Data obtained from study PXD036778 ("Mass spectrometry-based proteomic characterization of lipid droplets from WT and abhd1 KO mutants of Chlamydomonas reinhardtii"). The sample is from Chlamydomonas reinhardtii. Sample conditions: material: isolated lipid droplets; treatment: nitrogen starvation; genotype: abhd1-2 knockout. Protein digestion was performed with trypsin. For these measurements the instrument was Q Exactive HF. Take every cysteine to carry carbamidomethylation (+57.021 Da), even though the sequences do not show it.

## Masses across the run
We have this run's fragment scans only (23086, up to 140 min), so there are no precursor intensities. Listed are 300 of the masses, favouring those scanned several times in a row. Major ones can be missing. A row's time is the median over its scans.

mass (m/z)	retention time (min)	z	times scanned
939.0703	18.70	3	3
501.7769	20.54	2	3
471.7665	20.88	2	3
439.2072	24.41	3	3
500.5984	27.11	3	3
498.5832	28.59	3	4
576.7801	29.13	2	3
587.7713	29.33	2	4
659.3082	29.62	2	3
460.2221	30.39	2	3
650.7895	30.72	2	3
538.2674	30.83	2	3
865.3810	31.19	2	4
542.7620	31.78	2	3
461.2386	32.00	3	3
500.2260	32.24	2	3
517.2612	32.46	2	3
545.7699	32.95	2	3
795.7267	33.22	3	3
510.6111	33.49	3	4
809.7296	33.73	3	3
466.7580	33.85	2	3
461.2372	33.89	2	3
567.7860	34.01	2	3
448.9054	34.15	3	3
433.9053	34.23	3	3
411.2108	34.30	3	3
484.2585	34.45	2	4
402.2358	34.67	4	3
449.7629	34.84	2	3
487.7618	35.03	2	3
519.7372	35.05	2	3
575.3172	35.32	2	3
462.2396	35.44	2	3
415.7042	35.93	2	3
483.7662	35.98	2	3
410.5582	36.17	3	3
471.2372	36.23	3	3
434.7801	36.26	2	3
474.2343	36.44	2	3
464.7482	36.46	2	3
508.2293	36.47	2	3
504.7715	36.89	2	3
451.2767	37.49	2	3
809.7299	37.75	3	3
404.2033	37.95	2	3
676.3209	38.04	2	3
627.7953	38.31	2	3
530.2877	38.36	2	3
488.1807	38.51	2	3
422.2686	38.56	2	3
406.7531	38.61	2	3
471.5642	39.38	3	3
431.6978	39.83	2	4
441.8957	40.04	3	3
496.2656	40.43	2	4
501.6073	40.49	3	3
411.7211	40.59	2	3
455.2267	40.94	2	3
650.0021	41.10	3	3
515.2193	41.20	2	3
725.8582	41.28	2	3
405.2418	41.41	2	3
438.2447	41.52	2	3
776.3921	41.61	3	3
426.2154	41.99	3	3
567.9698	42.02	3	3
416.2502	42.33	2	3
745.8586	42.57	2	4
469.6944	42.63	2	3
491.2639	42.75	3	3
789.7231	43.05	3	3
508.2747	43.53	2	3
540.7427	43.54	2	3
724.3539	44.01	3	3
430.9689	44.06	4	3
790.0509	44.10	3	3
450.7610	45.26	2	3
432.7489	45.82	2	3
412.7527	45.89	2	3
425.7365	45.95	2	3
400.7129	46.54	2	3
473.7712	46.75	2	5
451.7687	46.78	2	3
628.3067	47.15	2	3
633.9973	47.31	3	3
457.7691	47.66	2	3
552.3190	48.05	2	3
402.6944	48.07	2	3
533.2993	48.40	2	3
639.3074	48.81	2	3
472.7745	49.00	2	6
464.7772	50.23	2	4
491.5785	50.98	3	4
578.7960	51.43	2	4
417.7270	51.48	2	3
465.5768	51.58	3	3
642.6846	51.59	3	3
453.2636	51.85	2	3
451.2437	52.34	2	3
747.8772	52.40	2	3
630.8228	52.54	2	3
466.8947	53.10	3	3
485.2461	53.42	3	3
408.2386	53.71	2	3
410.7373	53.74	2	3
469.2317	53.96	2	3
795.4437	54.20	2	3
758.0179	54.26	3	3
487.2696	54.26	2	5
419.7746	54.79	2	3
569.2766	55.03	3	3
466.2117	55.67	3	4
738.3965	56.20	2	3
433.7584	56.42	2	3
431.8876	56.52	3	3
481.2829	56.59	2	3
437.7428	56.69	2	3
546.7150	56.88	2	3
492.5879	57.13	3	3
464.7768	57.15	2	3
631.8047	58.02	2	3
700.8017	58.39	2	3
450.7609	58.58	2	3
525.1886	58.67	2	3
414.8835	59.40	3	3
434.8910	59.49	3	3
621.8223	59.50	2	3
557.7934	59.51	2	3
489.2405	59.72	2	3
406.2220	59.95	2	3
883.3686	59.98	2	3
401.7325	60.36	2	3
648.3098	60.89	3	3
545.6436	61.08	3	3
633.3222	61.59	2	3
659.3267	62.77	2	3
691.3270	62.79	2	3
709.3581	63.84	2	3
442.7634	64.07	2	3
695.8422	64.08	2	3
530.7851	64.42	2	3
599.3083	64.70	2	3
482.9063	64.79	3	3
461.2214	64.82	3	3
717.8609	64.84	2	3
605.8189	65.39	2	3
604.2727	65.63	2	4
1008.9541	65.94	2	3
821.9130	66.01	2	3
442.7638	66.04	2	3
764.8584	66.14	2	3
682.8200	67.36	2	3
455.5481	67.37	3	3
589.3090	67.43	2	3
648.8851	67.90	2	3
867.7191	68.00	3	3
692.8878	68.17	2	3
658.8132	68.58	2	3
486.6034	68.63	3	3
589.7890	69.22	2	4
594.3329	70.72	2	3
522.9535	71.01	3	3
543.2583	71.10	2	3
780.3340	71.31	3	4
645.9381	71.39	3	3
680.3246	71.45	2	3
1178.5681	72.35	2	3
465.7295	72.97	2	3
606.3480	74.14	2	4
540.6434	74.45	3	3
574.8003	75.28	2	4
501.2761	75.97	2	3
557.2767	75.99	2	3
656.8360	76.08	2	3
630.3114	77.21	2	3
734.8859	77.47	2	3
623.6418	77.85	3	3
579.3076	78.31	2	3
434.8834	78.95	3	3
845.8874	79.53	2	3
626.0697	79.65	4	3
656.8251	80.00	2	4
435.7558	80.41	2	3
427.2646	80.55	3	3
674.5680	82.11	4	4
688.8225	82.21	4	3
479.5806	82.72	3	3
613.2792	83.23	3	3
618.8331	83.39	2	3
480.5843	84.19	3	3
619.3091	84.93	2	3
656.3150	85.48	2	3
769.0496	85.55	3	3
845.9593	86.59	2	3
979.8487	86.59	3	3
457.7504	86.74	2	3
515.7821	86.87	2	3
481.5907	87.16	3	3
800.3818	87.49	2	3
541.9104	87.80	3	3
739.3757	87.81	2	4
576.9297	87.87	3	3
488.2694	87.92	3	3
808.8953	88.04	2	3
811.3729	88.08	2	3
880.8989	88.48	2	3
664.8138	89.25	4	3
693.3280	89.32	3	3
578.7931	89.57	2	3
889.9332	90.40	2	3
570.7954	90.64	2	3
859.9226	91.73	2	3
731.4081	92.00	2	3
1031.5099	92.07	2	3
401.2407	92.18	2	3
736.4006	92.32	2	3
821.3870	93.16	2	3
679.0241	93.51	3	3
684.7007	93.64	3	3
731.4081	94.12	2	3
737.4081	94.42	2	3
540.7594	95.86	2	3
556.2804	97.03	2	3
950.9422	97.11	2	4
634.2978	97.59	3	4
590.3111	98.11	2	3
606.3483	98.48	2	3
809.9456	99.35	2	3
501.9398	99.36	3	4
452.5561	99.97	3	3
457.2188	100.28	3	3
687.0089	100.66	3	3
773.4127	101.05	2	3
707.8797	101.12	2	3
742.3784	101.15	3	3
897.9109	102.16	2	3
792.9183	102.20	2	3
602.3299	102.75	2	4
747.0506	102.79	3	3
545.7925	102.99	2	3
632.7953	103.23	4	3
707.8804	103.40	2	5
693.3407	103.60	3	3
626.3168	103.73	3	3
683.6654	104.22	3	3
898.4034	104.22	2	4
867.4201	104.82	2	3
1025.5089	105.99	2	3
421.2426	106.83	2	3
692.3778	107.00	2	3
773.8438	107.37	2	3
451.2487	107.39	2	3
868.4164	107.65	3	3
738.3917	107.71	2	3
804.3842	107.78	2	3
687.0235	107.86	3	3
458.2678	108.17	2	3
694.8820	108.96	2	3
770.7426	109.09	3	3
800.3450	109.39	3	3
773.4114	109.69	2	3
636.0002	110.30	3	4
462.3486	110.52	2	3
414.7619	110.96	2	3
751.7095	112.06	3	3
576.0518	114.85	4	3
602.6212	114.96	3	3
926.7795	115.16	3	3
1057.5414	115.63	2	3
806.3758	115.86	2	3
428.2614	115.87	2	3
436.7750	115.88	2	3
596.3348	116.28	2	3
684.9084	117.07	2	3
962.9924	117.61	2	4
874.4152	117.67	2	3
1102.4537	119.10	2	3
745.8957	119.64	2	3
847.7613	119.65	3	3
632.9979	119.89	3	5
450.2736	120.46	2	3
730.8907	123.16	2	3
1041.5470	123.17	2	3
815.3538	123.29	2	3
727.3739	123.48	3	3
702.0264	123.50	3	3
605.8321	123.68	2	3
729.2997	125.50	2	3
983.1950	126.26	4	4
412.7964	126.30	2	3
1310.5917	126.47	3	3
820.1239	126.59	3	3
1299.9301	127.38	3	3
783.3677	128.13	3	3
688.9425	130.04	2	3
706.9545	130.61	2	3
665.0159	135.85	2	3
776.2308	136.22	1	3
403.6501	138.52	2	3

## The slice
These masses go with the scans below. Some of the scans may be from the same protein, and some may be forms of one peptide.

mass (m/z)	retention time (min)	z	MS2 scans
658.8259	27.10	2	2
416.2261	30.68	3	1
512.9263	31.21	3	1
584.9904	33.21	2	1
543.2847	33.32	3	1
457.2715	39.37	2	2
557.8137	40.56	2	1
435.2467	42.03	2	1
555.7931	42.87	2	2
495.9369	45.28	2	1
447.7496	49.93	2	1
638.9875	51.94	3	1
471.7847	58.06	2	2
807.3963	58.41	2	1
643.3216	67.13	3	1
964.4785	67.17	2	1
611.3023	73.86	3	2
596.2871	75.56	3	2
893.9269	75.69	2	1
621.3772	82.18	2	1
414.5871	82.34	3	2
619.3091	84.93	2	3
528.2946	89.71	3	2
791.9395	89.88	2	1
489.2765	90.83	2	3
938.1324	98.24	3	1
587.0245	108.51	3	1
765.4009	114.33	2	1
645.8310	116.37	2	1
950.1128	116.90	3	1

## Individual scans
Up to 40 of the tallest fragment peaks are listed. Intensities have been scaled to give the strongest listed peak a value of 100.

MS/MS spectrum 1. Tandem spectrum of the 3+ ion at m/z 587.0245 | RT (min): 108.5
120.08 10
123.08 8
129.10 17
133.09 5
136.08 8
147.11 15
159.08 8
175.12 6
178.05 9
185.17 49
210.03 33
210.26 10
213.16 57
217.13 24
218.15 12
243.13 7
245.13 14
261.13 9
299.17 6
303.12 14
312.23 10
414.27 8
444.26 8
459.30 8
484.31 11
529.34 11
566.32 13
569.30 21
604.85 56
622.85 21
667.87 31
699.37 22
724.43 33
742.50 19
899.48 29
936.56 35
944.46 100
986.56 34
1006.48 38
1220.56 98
Proposed sequence: VLVLGGAGGVGHLAVQIAK, 0.99
Protein: Enoyl reductase (ER) domain-containing protein (CHLRE_06g297400v5, A0A2K3DQP6)
What each peak is: 129.10 [y1-H2O] | 147.11 [y1] | 185.17 [a2] | 213.16 [b2] | 218.15 [y2] | 299.17 [internal AVQ] | 312.23 [b3] | 459.30 [y4] | 667.87 [y15++] | 724.43 [b9] | 742.50 [y7] | 936.56 [y9]

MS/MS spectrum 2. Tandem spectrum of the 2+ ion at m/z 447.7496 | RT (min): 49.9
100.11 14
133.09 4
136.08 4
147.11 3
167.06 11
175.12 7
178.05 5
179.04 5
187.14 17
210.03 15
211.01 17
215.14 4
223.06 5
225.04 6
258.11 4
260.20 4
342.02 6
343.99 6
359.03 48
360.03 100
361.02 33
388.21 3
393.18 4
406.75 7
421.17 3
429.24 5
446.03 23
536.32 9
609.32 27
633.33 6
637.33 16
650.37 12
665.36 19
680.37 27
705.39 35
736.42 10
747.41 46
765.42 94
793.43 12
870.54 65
Proposed sequence: TLGEAYLK, 0.90
Protein: Uncharacterized protein (CHLRE_09g402300v5, A8J1J8)
What each peak is: 136.08 [imm Y] | 147.11 [y1] | 187.14 [a2] | 215.14 [b2] | 260.20 [y2] | 680.37 [y6]

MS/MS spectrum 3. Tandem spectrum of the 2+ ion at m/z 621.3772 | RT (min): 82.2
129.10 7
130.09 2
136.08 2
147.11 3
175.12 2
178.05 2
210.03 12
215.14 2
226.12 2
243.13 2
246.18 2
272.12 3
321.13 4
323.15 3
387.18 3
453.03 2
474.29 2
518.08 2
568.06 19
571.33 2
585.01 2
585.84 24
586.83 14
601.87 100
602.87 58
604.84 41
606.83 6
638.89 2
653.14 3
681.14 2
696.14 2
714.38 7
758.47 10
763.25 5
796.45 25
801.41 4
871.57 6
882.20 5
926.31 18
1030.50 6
Proposed sequence: AAEVLAEVLAKK, 0.90
Protein: ADP-ribosylglycohydrolase (CHLRE_11g477950v5, A0A2K3D8I0)
What each peak is: 129.10 [y1-H2O] | 130.09 [y1-NH3] | 147.11 [y1] | 272.12 [b3] | 758.47 [y7] | 871.57 [y8]

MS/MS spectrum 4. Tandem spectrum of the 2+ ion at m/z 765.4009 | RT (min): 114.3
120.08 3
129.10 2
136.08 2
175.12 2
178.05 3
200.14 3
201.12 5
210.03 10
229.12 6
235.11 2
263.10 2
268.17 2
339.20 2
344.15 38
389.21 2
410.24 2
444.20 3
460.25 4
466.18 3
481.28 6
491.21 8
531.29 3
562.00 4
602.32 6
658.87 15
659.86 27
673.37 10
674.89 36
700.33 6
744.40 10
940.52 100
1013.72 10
Proposed sequence: DLDFVPVAAAAAGAGGK, 0.99
Protein: Uncharacterized protein (CHLRE_03g170350v5, A0A2K3DX15)
What each peak is: 120.08 [imm F] | 129.10 [y1-H2O] | 201.12 [a2] | 229.12 [b2] | 235.11 [internal DF-CO] | 263.10 [internal DF] | 268.17 [internal PVA] | 339.20 [internal PVAA] | 344.15 [b3] | 389.21 [y5] | 410.24 [internal PVAAA] | 460.25 [y6] | 481.28 [internal PVAAAA] | 491.21 [b4] | 531.29 [y7] | 602.32 [y8] | 673.37 [y9] | 744.40 [y10] | 940.52 [y12]

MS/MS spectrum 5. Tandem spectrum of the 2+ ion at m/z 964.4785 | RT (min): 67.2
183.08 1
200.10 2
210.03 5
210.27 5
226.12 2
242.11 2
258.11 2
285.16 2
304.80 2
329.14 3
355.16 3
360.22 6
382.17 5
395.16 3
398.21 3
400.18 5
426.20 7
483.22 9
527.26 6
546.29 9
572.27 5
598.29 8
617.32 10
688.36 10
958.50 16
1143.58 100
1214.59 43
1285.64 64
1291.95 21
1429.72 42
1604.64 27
Proposed sequence: AQETAAAAAGQAQAAAADAAAK, 0.98
Protein: ADP-ribosylglycohydrolase (CHLRE_11g477950v5, A0A2K3D8I0)
What each peak is: 183.08 [b2-NH3] | 200.10 [b2] | 258.11 [internal QE] | 329.14 [b3] | 360.22 [y4] | 483.22 [b5-H2O] | 546.29 [y6] | 572.27 [b6] | 617.32 [y7] | 688.36 [y8] | 958.50 [y11] | 1143.58 [y13] | 1214.59 [y14] | 1285.64 [y15]

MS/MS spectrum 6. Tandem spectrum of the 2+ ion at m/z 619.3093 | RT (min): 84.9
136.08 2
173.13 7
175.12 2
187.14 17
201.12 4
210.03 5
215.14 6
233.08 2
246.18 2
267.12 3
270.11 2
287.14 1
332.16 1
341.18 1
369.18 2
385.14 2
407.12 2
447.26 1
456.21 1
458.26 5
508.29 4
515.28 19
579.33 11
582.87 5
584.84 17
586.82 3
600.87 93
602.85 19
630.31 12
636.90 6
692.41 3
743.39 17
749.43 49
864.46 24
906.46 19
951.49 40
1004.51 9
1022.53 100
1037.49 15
Proposed sequence: SLMYLDGPDVK, 0.99
Protein: ADP-ribosylglycohydrolase (CHLRE_11g477950v5, A0A2K3D8I0)
What each peak is: 136.08 [imm Y] | 173.13 [a2] | 201.12 [b2] | 246.18 [y2] | 332.16 [b3] | 458.26 [y4] | 515.28 [y5] | 630.31 [y6] | 743.39 [y7] | 906.46 [y8] | 1037.49 [y9]
Apparently also in the isolation window: TIASDGIAGLYR (2+, m/z 618.83): 175.12 [y1] | 215.14 [b2] | 508.29 [y4] | 579.33 [y5] | 692.41 [y6] | 749.43 [y7] | 864.46 [y8] | 951.49 [y9] | 1022.53 [y10]

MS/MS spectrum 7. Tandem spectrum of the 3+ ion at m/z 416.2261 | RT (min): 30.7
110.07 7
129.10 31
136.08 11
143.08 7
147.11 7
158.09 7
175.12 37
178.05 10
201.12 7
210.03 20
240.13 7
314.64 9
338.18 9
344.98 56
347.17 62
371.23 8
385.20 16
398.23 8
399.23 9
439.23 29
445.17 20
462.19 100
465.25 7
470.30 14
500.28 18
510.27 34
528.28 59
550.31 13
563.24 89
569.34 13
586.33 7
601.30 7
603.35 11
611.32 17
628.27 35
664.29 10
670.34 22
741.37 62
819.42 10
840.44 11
Proposed sequence: LKEVLTTN[Deamidated]GDR, 0.99
Protein: ADP-ribosylglycohydrolase (CHLRE_11g477950v5, A0A2K3D8I0)
What each peak is: 158.09 [y1-NH3] | 175.12 [y1] | 347.17 [y3] | 371.23 [b3] | 445.17 [y4-NH3] | 462.19 [y4] | 470.30 [b4] | 563.24 [y5] | 664.29 [y6]

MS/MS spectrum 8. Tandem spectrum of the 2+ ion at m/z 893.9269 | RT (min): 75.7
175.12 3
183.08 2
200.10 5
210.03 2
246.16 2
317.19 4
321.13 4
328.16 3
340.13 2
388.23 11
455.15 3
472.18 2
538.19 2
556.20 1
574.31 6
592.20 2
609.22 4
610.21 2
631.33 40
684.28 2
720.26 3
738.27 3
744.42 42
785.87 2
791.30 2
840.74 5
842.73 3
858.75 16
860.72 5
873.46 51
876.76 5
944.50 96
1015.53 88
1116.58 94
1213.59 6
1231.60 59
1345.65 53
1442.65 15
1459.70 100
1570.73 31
Proposed sequence: AQQNNDTAAELGWAAAR, 0.99
Protein: ADP-ribosylglycohydrolase (CHLRE_11g477950v5, A0A2K3D8I0)
What each peak is: 175.12 [y1] | 183.08 [b2-NH3] | 200.10 [b2] | 246.16 [y2] | 317.19 [y3] | 328.16 [b3] | 388.23 [y4] | 472.18 [internal QNND] | 574.31 [y5] | 631.33 [y6] | 744.42 [y7] | 873.46 [y8] | 944.50 [y9] | 1015.53 [y10] | 1116.58 [y11] | 1213.59 [y12-H2O] | 1231.60 [y12] | 1345.65 [y13] | 1459.70 [y14] | 1570.73 [y15-NH3]

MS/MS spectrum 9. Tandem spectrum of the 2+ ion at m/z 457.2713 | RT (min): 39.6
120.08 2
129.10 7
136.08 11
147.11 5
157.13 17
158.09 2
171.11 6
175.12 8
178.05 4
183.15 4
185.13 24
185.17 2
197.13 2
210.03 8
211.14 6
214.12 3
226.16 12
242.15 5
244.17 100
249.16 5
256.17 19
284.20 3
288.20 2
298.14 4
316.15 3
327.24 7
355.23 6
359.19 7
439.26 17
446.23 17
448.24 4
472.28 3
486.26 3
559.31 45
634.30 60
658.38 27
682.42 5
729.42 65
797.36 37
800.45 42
Proposed sequence: LAAVISDPK, 0.99
Protein: Protochlorophyllide reductase, chloroplastic (PORA, Q39617)
What each peak is: 129.10 [y1-H2O] | 147.11 [y1] | 157.13 [a2] | 171.11 [internal AV] | 185.13 [b2] | 226.16 [y2-H2O] | 242.15 [internal AAV] | 244.17 [y2] | 256.17 [b3] | 284.20 [internal AVI] | 298.14 [internal ISD-H2O] | 316.15 [internal ISD] | 327.24 [a4] | 355.23 [b4] | 359.19 [y3] | 446.23 [y4] | 559.31 [y5] | 658.38 [y6] | 729.42 [y7] | 800.45 [y8]

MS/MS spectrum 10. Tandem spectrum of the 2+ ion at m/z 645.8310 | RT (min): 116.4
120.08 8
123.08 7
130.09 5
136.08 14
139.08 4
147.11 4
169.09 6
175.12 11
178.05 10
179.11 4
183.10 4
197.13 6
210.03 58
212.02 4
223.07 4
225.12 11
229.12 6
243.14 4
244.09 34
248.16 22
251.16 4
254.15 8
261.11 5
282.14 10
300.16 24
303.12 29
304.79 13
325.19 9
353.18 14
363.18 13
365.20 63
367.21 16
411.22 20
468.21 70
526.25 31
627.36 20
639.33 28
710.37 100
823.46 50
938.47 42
Proposed sequence: [Gln->pyro-Glu]-QLGADLAIDYTK, 0.99
Protein: Enoyl reductase (ER) domain-containing protein (CHLRE_06g297400v5, A0A2K3DQP6)
What each peak is: 130.09 [y1-NH3] | 136.08 [imm Y] | 147.11 [y1] | 197.13 [a2] | 225.12 [b2] | 229.12 [internal DL] | 244.09 [internal GAD] | 248.16 [y2] | 254.15 [a3] | 282.14 [b3] | 300.16 [internal ADL] | 325.19 [a4] | 353.18 [b4] | 411.22 [y3] | 468.21 [b5] | 526.25 [y4] | 639.33 [y5] | 710.37 [y6] | 823.46 [y7] | 938.47 [y8]

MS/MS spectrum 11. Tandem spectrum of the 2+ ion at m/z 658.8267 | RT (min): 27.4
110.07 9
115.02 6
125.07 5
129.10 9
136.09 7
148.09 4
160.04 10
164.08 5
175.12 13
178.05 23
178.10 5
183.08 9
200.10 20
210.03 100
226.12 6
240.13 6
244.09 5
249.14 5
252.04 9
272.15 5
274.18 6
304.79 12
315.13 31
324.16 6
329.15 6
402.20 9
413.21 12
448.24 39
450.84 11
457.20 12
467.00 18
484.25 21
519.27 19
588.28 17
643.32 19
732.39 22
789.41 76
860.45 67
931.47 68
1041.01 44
Proposed sequence: AQDAAAGAAAAATEK, 0.99
Protein: ADP-ribosylglycohydrolase (CHLRE_11g477950v5, A0A2K3D8I0)
What each peak is: 129.10 [y1-H2O] | 183.08 [b2-NH3] | 200.10 [b2] | 244.09 [internal QD] | 315.13 [b3] | 448.24 [y4] | 457.20 [b5] | 519.27 [y5] | 732.39 [y8] | 789.41 [y9] | 860.45 [y10] | 931.47 [y11]

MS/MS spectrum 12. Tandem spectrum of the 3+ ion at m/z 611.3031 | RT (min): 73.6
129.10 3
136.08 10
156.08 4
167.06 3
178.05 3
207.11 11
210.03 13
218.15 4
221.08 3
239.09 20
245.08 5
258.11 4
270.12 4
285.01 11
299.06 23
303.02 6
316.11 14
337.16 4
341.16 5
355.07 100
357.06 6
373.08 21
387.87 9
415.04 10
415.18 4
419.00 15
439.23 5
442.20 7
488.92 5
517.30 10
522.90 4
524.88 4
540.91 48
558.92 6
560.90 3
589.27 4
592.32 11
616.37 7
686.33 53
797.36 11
Proposed sequence: AYDEAVLAGKQPFTAGGH, 0.90
Protein: Uncharacterized protein (CHLRE_09g402300v5, A8J1J8)
What each peak is: 136.08 [imm Y] | 156.08 [y1] | 207.11 [a2] | 270.12 [y3] | 316.11 [internal DEA] | 341.16 [y4] | 415.18 [internal DEAV] | 442.20 [y5] | 589.27 [y6] | 592.32 [y12++] | 686.33 [y7] | 797.36 [y8-NH3]

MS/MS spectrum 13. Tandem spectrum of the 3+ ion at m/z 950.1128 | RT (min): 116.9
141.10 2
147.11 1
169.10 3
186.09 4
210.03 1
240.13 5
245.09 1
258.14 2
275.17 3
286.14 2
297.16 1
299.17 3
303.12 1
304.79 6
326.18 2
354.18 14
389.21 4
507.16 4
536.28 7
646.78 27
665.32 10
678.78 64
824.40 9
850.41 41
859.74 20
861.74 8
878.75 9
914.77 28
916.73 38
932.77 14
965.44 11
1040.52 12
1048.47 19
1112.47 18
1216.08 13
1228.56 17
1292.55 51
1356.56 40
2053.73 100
Proposed sequence: ANLGDLSGLAAGVPAANPM[Oxidation]M[Oxidation]DGQEFNGAK, 0.90
Protein: Protochlorophyllide reductase, chloroplastic (PORA, Q39617)
What each peak is: 147.11 [y1] | 186.09 [b2] | 240.13 [internal PAA] | 258.14 [y3-NH3] | 275.17 [y3] | 286.14 [internal LGD] | 299.17 [b3] | 354.18 [internal PAAN] | 389.21 [y4] | 507.16 [internal PM[Oxidation]M[Oxidation]D] | 536.28 [y5] | 646.78 [y12-CH4SO++] | 665.32 [y6] | 678.78 [y12++] | 850.41 [y8] | 965.44 [y9] | 1048.47 [y10-CH4SO] | 1112.47 [y10] | 1292.55 [y12-CH4SO] | 1356.56 [y12]

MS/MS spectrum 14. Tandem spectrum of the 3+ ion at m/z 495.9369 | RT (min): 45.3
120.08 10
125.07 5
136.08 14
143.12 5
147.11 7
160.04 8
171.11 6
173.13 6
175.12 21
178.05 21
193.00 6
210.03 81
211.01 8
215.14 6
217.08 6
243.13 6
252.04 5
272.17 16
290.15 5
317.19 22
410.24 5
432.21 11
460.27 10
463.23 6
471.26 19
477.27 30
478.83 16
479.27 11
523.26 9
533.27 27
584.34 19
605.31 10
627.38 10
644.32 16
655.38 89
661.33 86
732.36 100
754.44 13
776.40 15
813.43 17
Proposed sequence: KADVGIAVAGATDAAR, 0.99
Protein: Plasma membrane ATPase (PMA2, Q93Z22)
What each peak is: 143.12 [internal GI-CO] | 171.11 [internal GI] | 175.12 [y1] | 217.08 [internal TD] | 317.19 [y3] | 432.21 [y4] | 471.26 [b5] | 477.27 [b11++] | 533.27 [y5] | 584.34 [b6] | 627.38 [a7] | 655.38 [b7] | 661.33 [y7] | 732.36 [y8] | 754.44 [b8] | 813.43 [y9-H2O]

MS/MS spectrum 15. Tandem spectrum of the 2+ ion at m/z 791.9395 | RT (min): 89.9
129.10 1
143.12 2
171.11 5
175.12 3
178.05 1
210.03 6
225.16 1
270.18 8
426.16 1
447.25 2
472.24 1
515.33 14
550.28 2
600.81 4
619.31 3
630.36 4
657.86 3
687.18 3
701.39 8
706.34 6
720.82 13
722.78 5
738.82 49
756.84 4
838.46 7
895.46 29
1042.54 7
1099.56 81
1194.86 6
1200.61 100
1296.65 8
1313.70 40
Proposed sequence: AVVLTGFGHADQVLR, 0.99
Protein: Enoyl reductase (ER) domain-containing protein (CHLRE_06g297400v5, A0A2K3DQP6)
What each peak is: 143.12 [a2] | 171.11 [b2] | 175.12 [y1] | 270.18 [b3] | 515.33 [y4] | 550.28 [y10++] | 600.81 [y11++] | 630.36 [y5] | 701.39 [y6] | 838.46 [y7] | 895.46 [y8] | 1042.54 [y9] | 1099.56 [y10] | 1200.61 [y11] | 1296.65 [y12-NH3] | 1313.70 [y12]

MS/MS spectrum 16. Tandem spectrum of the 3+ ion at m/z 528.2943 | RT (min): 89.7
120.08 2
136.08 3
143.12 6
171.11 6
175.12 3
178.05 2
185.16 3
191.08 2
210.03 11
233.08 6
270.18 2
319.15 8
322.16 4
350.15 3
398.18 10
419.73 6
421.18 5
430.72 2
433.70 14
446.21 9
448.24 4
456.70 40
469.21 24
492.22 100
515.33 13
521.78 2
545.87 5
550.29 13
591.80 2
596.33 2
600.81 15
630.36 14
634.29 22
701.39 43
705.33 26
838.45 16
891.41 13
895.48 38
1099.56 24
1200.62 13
Same neutral mass as scan 15, at another charge and at about the same time. Shared peaks include that scan's y5, y6, y7, y8, y10, y10++, y11 and y11++.
Proposed sequence: AVVLTGFGHADQVLR, 0.99
Protein: Enoyl reductase (ER) domain-containing protein (CHLRE_06g297400v5, A0A2K3DQP6)
What each peak is: 120.08 [imm F] | 143.12 [a2] | 171.11 [b2] | 175.12 [y1] | 270.18 [b3] | 419.73 [y7++] | 448.24 [y8++] | 515.33 [y4] | 521.78 [y9++] | 550.29 [y10++] | 591.80 [y11-H2O++] | 600.81 [y11++] | 630.36 [y5] | 701.39 [y6] | 838.45 [y7] | 895.48 [y8] | 1099.56 [y10] | 1200.62 [y11]

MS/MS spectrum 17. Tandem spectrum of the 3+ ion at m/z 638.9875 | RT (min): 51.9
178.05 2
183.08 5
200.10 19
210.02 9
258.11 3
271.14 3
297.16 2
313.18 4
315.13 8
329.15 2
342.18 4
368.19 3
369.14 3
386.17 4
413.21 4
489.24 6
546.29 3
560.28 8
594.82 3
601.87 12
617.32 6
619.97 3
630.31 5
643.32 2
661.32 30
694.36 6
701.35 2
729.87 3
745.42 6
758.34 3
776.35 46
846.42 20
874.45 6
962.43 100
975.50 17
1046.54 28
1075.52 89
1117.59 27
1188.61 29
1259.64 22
Relative to scan 11, this peptide measures about 598.30 Da heavier. The peaks in common include that scan's b2 and b3. Moved by the same mass: scan 11's y4 to 1046.54 (y10 here), y5 to 1117.59 (y11 here).
Proposed sequence: AQDAAAGAAAAATEKAAEAQK, 0.99
Protein: ADP-ribosylglycohydrolase (CHLRE_11g477950v5, A0A2K3D8I0)
What each peak is: 183.08 [b2-NH3] | 200.10 [b2] | 258.11 [internal DAA] | 271.14 [internal AAAG] | 315.13 [b3] | 329.15 [internal EAQ] | 369.14 [b4-NH3] | 386.17 [b4] | 546.29 [y5] | 594.82 [y12++] | 617.32 [y6] | 694.36 [y15++] | 729.87 [y16++] | 745.42 [y7] | 874.45 [y8] | 975.50 [y9] | 1046.54 [y10] | 1117.59 [y11] | 1188.61 [y12] | 1259.64 [y13]

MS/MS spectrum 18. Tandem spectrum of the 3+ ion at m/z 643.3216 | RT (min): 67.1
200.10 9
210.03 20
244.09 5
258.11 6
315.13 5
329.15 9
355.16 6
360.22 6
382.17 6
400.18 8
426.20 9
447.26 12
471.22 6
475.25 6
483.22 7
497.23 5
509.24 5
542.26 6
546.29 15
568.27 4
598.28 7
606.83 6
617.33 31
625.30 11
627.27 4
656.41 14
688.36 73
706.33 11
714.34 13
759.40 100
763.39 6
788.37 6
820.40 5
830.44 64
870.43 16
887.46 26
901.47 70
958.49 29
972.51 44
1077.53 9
The same neutral mass as scan 5, in a different charge state and at about the same time. Recurring here: that scan's b2, b3, y4, y6, y7, y8 and y11.
Proposed sequence: AQETAAAAAGQAQAAAADAAAK, 0.98
Protein: ADP-ribosylglycohydrolase (CHLRE_11g477950v5, A0A2K3D8I0)
What each peak is: 200.10 [b2] | 258.11 [internal QE] | 329.15 [b3] | 360.22 [y4] | 475.25 [y5] | 483.22 [b5-H2O] | 546.29 [y6] | 617.33 [y7] | 625.30 [b7-H2O] | 688.36 [y8] | 714.34 [b8] | 759.40 [y9] | 870.43 [y10-NH3] | 887.46 [y10] | 958.49 [y11]

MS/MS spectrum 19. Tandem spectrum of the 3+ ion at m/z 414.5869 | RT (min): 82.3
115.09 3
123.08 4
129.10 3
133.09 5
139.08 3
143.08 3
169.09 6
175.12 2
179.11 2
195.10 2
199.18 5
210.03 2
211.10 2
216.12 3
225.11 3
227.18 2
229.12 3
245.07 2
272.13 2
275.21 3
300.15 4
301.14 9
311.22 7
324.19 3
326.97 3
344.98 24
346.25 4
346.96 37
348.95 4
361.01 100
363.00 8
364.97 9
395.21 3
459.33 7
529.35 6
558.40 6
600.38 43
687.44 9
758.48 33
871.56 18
The same neutral mass as scan 3, in a different charge state and at about the same time. The peaks in common include scan 3's b3, y7 and y8.
Proposed sequence: AAEVLAEVLAKK, 0.99
Protein: ADP-ribosylglycohydrolase (CHLRE_11g477950v5, A0A2K3D8I0)
What each peak is: 115.09 [a2] | 129.10 [y1-H2O] | 143.08 [b2] | 272.13 [b3] | 275.21 [y2] | 300.15 [internal AEV] | 346.25 [y3] | 459.33 [y4] | 558.40 [y5] | 687.44 [y6] | 758.48 [y7] | 871.56 [y8]

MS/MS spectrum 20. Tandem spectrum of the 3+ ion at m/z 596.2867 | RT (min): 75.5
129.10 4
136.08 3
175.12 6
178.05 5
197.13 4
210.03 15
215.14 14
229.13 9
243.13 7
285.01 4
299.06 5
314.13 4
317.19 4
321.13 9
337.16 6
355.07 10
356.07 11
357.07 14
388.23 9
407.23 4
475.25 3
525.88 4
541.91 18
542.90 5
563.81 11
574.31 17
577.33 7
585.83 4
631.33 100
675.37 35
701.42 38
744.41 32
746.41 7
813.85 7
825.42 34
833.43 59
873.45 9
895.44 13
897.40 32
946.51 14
The same neutral mass as scan 8, in a different charge state and at about the same time. The peaks in common include scan 8's y1, y3, y4, y5, y6, y7 and y8.
Proposed sequence: AQQNNDTAAELGWAAAR, 0.90
Protein: ADP-ribosylglycohydrolase (CHLRE_11g477950v5, A0A2K3D8I0)
What each peak is: 175.12 [y1] | 317.19 [y3] | 388.23 [y4] | 574.31 [y5] | 631.33 [y6] | 744.41 [y7] | 873.45 [y8]

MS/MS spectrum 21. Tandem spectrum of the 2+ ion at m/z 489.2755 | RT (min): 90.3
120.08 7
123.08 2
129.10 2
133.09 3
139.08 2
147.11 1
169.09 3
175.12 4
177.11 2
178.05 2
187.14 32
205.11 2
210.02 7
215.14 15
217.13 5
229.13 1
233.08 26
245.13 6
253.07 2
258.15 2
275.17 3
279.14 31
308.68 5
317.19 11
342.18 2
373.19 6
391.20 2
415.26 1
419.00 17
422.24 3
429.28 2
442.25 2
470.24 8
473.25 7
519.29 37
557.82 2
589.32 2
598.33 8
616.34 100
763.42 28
Proposed sequence: TLFPPFQK, 0.99
Protein: Protochlorophyllide reductase, chloroplastic (PORA, Q39617)
What each peak is: 120.08 [imm F] | 129.10 [y1-H2O] | 147.11 [y1] | 187.14 [a2] | 215.14 [b2] | 217.13 [internal FP-CO] | 245.13 [internal FP] | 258.15 [y2-NH3] | 275.17 [y2] | 308.68 [y5++] | 342.18 [internal FPP] | 373.19 [internal PFQ] | 422.24 [y3] | 470.24 [internal PPFQ] | 519.29 [y4] | 616.34 [y5] | 763.42 [y6]

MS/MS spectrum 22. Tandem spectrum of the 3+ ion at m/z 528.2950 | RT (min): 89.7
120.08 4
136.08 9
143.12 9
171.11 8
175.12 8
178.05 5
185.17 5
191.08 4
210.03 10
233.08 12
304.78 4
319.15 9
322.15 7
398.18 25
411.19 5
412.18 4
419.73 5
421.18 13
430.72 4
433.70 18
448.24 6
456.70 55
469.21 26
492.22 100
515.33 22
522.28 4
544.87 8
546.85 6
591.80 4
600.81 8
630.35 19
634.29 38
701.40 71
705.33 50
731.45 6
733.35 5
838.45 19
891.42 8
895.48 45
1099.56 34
The same neutral mass as scan 15, in a different charge state and at about the same time. The peaks in common include scan 15's y1, y4, y5, y6, y7, y8, y10 and y11++.
Proposed sequence: AVVLTGFGHADQVLR, 0.99
Protein: Enoyl reductase (ER) domain-containing protein (CHLRE_06g297400v5, A0A2K3DQP6)
What each peak is: 120.08 [imm F] | 143.12 [a2] | 171.11 [b2] | 175.12 [y1] | 419.73 [y7++] | 448.24 [y8++] | 515.33 [y4] | 591.80 [y11-H2O++] | 600.81 [y11++] | 630.35 [y5] | 701.40 [y6] | 838.45 [y7] | 895.48 [y8] | 1099.56 [y10]

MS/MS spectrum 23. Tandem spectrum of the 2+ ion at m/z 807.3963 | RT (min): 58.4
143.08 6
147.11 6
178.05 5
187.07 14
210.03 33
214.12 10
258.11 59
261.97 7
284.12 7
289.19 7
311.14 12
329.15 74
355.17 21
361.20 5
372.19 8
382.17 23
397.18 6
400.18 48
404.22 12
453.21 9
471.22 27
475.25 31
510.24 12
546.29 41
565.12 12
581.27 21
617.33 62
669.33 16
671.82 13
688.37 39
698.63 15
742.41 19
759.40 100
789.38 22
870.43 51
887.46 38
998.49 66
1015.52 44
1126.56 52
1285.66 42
Proposed sequence: DAAAAAQQQAAAAADAAK, 0.99
Protein: ADP-ribosylglycohydrolase (CHLRE_11g477950v5, A0A2K3D8I0)
What each peak is: 147.11 [y1] | 187.07 [b2] | 214.12 [internal AAA] | 258.11 [b3] | 289.19 [y3] | 311.14 [b4-H2O] | 329.15 [b4] | 372.19 [a5] | 382.17 [b5-H2O] | 400.18 [b5] | 404.22 [y4] | 453.21 [b6-H2O] | 471.22 [b6] | 475.25 [y5] | 546.29 [y6] | 581.27 [b7-H2O] | 617.33 [y7] | 688.37 [y8] | 759.40 [y9] | 870.43 [y10-NH3] | 887.46 [y10] | 998.49 [y11-NH3] | 1015.52 [y11] | 1126.56 [y12-NH3] | 1285.66 [y14]

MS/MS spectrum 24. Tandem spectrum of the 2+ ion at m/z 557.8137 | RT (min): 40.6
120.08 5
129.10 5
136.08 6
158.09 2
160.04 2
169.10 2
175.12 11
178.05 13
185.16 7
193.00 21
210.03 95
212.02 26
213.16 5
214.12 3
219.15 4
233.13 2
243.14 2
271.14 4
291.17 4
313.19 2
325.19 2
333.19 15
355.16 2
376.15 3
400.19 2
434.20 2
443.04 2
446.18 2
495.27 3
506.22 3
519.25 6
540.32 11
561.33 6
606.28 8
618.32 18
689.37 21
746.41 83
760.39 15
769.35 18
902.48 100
Proposed sequence: LVAAAAVADGTR, 0.99
Protein: Uncharacterized protein (CHLRE_17g731450v5, A0A2K3CQZ6)
What each peak is: 158.09 [y1-NH3] | 175.12 [y1] | 185.16 [a2] | 213.16 [b2] | 313.19 [internal VAAA] | 333.19 [y3] | 519.25 [y5] | 618.32 [y6] | 689.37 [y7] | 760.39 [y8] | 902.48 [y10]
Apparently also in the isolation window: GGVGVGQATLTR (2+, m/z 558.31): 214.12 [b3] | 271.14 [b4] | 561.33 [y5] | 746.41 [y7]

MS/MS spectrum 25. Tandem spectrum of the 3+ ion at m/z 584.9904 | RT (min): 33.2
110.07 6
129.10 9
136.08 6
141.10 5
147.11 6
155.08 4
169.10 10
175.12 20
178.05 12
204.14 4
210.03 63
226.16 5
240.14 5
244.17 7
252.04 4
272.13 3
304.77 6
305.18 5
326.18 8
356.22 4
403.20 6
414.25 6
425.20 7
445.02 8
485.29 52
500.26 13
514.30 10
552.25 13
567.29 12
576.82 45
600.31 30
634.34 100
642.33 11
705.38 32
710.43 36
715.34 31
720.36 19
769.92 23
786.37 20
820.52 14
Proposed sequence: GRVVVRVAEADDAAPAR with an M+1 precursor, 0.99
Protein: Enoyl reductase (ER) domain-containing protein (CHLRE_06g297400v5, A0A2K3DQP6)
What each peak is: 141.10 [internal AP-CO] | 169.10 [internal AP] | 175.12 [y1] | 240.14 [internal AAP] | 326.18 [y3-NH3] | 414.25 [y4] | 485.29 [y5] | 576.82 [b11++] | 600.31 [y6] | 634.34 [b12++] | 705.38 [b14++] | 715.34 [y7] | 769.92 [y15++] | 786.37 [y8] | 820.52 [b8-NH3]

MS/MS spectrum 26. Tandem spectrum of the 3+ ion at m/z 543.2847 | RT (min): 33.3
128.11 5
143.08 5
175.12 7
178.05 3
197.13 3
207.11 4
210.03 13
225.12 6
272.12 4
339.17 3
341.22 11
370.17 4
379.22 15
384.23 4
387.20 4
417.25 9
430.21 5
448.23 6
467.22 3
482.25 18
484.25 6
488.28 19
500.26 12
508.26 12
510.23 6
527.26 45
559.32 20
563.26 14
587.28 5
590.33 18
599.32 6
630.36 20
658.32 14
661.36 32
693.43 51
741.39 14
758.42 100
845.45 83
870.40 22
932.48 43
Proposed sequence: AAEAQKAAEGAAAAAQAK, 0.99
Protein: ADP-ribosylglycohydrolase (CHLRE_11g477950v5, A0A2K3D8I0)
What each peak is: 143.08 [b2] | 272.12 [b3] | 417.25 [y4] | 488.28 [y5] | 559.32 [y6] | 599.32 [b6] | 630.36 [y7] | 741.39 [b8] | 758.42 [y9]

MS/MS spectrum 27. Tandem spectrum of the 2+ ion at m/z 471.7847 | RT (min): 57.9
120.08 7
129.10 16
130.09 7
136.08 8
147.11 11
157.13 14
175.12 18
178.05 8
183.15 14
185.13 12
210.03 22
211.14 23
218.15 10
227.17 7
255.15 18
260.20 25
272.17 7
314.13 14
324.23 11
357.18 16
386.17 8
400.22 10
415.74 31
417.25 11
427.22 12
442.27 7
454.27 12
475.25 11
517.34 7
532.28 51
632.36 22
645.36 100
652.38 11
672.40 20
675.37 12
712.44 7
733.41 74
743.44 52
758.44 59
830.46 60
Proposed sequence: LAILDQAAK, 0.99
Protein: Optic atrophy 3 protein (CHLRE_03g186150v5, A0A2K3DY22)
What each peak is: 129.10 [y1-H2O] | 130.09 [y1-NH3] | 147.11 [y1] | 157.13 [a2] | 185.13 [b2] | 218.15 [y2] | 386.17 [internal DQAA] | 400.22 [y4-NH3] | 417.25 [y4] | 532.28 [y5] | 645.36 [y6] | 758.44 [y7]

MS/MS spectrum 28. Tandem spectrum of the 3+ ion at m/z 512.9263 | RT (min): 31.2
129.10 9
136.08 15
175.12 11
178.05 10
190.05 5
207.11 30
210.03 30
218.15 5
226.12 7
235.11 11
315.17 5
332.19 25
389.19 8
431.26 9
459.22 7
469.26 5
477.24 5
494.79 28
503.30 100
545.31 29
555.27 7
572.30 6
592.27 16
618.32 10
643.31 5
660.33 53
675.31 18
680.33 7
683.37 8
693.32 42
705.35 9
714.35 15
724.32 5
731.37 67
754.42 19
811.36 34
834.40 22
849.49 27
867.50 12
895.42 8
Proposed sequence: AYNKDTLADNVNAK, 0.99
Protein: Plasma membrane ATPase (PMA2, Q93Z22)
What each peak is: 129.10 [y1-H2O] | 136.08 [imm Y] | 207.11 [a2] | 218.15 [y2] | 235.11 [b2] | 315.17 [y3-NH3] | 332.19 [y3] | 431.26 [y4] | 477.24 [b4] | 545.31 [y5] | 592.27 [b5] | 660.33 [y6] | 675.31 [b6-H2O] | 693.32 [b6] | 714.35 [y7-NH3] | 731.37 [y7]

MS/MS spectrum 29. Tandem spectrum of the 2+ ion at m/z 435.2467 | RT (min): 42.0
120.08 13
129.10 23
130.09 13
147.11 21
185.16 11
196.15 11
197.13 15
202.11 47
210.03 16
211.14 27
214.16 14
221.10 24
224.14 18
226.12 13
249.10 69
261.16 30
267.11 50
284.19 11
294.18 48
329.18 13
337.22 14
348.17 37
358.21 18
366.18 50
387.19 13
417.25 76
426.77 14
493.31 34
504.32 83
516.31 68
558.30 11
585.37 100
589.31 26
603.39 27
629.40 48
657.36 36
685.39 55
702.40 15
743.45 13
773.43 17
Proposed sequence: EHVPLFK, 0.99
Protein: Protochlorophyllide reductase, chloroplastic (PORA, Q39617)
What each peak is: 120.08 [imm F] | 129.10 [y1-H2O] | 130.09 [y1-NH3] | 147.11 [y1] | 249.10 [b2-H2O] | 267.11 [b2] | 294.18 [y2] | 348.17 [b3-H2O] | 358.21 [internal PLF] | 366.18 [b3] | 504.32 [y4] | 558.30 [b5-H2O] | 603.39 [y5]

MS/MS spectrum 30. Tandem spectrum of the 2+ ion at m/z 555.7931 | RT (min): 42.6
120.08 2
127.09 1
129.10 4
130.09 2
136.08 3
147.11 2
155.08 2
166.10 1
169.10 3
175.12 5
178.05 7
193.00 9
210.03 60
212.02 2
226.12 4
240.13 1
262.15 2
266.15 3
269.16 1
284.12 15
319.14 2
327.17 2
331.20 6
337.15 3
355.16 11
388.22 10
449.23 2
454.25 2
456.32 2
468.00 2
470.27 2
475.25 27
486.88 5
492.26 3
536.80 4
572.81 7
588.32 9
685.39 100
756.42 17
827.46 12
Proposed sequence: [Acetyl]-SGPAAPLSGPSK, 0.99
Protein: Mitochondrial carrier protein (CHLRE_02g094250v5, A0A2K3E1H9)
What each peak is: 127.09 [internal GP-CO] | 129.10 [y1-H2O] | 130.09 [y1-NH3] | 147.11 [y1] | 155.08 [internal GP] | 169.10 [internal PA] | 226.12 [internal GPA] | 240.13 [internal PAA] | 284.12 [b3] | 327.17 [a4] | 331.20 [y3] | 337.15 [b4-H2O] | 355.16 [b4] | 388.22 [y4] | 454.25 [y10-NH3++] | 475.25 [y5] | 685.39 [y7] | 756.42 [y8] | 827.46 [y9]

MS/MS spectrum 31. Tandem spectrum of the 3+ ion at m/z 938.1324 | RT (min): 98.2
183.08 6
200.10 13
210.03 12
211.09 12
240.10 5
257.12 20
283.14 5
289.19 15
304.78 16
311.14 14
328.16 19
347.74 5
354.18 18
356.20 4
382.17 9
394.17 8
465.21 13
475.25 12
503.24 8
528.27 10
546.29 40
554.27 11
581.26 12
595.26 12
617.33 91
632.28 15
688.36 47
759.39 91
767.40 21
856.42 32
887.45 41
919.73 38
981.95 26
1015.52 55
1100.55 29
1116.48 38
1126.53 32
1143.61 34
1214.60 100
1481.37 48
Compared with scan 23, the neutral mass is about 1198.60 Da heavier. Shared peaks include scan 23's y3, y5, y6, y7, y8, y9, y10 and y11.
Proposed sequence: AQGAATAATEQAKDAAAAAQQQAAAAADAAK, 0.90
Protein: ADP-ribosylglycohydrolase (CHLRE_11g477950v5, A0A2K3D8I0)
What each peak is: 183.08 [b2-NH3] | 200.10 [b2] | 240.10 [b3-NH3] | 257.12 [b3] | 289.19 [y3] | 311.14 [b4-NH3] | 328.16 [b4] | 382.17 [b5-NH3] | 475.25 [y5] | 528.27 [y6-H2O] | 546.29 [y6] | 617.33 [y7] | 688.36 [y8] | 759.39 [y9] | 887.45 [y10] | 1015.52 [y11] | 1126.53 [y12-NH3] | 1214.60 [y13]

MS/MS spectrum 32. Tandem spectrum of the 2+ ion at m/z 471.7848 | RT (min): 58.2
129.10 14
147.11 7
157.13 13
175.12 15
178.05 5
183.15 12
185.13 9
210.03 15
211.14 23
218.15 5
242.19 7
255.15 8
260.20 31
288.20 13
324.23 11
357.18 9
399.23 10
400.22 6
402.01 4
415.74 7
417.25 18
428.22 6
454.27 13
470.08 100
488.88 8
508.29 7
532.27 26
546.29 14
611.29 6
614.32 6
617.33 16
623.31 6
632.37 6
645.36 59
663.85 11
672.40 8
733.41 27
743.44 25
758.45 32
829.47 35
Same precursor as scan 27 and at about the same time. Shared peaks include that scan's b2, y1, y2, y4, y5, y6 and y7.
Proposed sequence: LAILDQAAK, 0.99
Protein: Optic atrophy 3 protein (CHLRE_03g186150v5, A0A2K3DY22)
What each peak is: 129.10 [y1-H2O] | 147.11 [y1] | 157.13 [a2] | 185.13 [b2] | 218.15 [y2] | 400.22 [y4-NH3] | 417.25 [y4] | 428.22 [internal LDQA] | 532.27 [y5] | 645.36 [y6] | 758.45 [y7] | 829.47 [y8]

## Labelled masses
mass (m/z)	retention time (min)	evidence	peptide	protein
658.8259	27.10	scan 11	AQDAAAGAAAAATEK	ADP-ribosylglycohydrolase (A0A2K3D8I0)
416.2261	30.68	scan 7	LKEVLTTN[Deamidated]GDR	ADP-ribosylglycohydrolase (A0A2K3D8I0)
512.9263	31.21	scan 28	AYNKDTLADNVNAK	PMA2
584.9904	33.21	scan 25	GRVVVRVAEADDAAPAR with an M+1 precursor	Enoyl reductase (ER) domain-containing protein (A0A2K3DQP6)
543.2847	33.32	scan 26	AAEAQKAAEGAAAAAQAK	ADP-ribosylglycohydrolase (A0A2K3D8I0)
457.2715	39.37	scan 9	LAAVISDPK	PORA
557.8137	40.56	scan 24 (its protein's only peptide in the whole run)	LVAAAAVADGTR	Uncharacterized protein (A0A2K3CQZ6) (rests on one peptide)
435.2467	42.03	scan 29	EHVPLFK	PORA
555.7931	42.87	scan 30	[Acetyl]-SGPAAPLSGPSK	Mitochondrial carrier protein (A0A2K3E1H9)
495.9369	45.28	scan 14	KADVGIAVAGATDAAR	PMA2
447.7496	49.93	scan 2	TLGEAYLK	Uncharacterized protein (A8J1J8)
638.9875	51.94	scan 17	AQDAAAGAAAAATEKAAEAQK	ADP-ribosylglycohydrolase (A0A2K3D8I0)
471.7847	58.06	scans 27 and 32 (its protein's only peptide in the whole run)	LAILDQAAK	Optic atrophy 3 protein (A0A2K3DY22) (rests on one peptide)
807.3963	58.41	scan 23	DAAAAAQQQAAAAADAAK	ADP-ribosylglycohydrolase (A0A2K3D8I0)
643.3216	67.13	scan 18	AQETAAAAAGQAQAAAADAAAK	ADP-ribosylglycohydrolase (A0A2K3D8I0)
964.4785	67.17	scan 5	AQETAAAAAGQAQAAAADAAAK	ADP-ribosylglycohydrolase (A0A2K3D8I0)
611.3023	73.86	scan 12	AYDEAVLAGKQPFTAGGH	Uncharacterized protein (A8J1J8)
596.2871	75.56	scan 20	AQQNNDTAAELGWAAAR	ADP-ribosylglycohydrolase (A0A2K3D8I0)
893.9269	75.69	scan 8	AQQNNDTAAELGWAAAR	ADP-ribosylglycohydrolase (A0A2K3D8I0)
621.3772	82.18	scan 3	AAEVLAEVLAKK	ADP-ribosylglycohydrolase (A0A2K3D8I0)
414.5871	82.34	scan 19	AAEVLAEVLAKK	ADP-ribosylglycohydrolase (A0A2K3D8I0)
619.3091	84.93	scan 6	SLMYLDGPDVK	ADP-ribosylglycohydrolase (A0A2K3D8I0)
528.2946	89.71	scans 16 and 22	AVVLTGFGHADQVLR	Enoyl reductase (ER) domain-containing protein (A0A2K3DQP6)
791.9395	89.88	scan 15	AVVLTGFGHADQVLR	Enoyl reductase (ER) domain-containing protein (A0A2K3DQP6)
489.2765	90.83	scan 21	TLFPPFQK	PORA
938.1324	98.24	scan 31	AQGAATAATEQAKDAAAAAQQQAAAAADAAK	ADP-ribosylglycohydrolase (A0A2K3D8I0)
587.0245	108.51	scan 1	VLVLGGAGGVGHLAVQIAK	Enoyl reductase (ER) domain-containing protein (A0A2K3DQP6)
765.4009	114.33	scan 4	DLDFVPVAAAAAGAGGK	Uncharacterized protein (A0A2K3DX15)
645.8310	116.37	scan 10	[Gln->pyro-Glu]-QLGADLAIDYTK	Enoyl reductase (ER) domain-containing protein (A0A2K3DQP6)
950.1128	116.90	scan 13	ANLGDLSGLAAGVPAANPM[Oxidation]M[Oxidation]DGQEFNGAK	PORA

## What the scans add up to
- Scans 1, 10, 15, 16, 22 and 25: 4 peptides of Enoyl reductase (ER) domain-containing protein (CHLRE_06g297400v5, A0A2K3DQP6). These scans cover residues 3-17, 150-168, 189-200 and 331-347 of its 362 residues.
- Scans 2 and 12: 2 peptides of Uncharacterized protein (CHLRE_09g402300v5, A8J1J8). These scans cover residues 2-9 and 72-89 of its 89 residues.
- Scans 3, 5, 6, 7, 8, 11, 17, 18, 19, 20, 23, 26 and 31: 10 peptides of ADP-ribosylglycohydrolase (CHLRE_11g477950v5, A0A2K3D8I0). These scans cover residues 34-44, 176-192, 222-233, 239-249, 478-498, 598-615 and 830-882 of its 1011 residues.
- Scans 9, 13, 21 and 29: 4 peptides of Protochlorophyllide reductase, chloroplastic (PORA, Q39617). These scans cover residues 241-269, 313-327 and 343-351 of its 397 residues.
- Scans 14 and 28: 2 peptides of Plasma membrane ATPase (PMA2, Q93Z22). These scans cover residues 452-465 and 617-632 of its 1081 residues.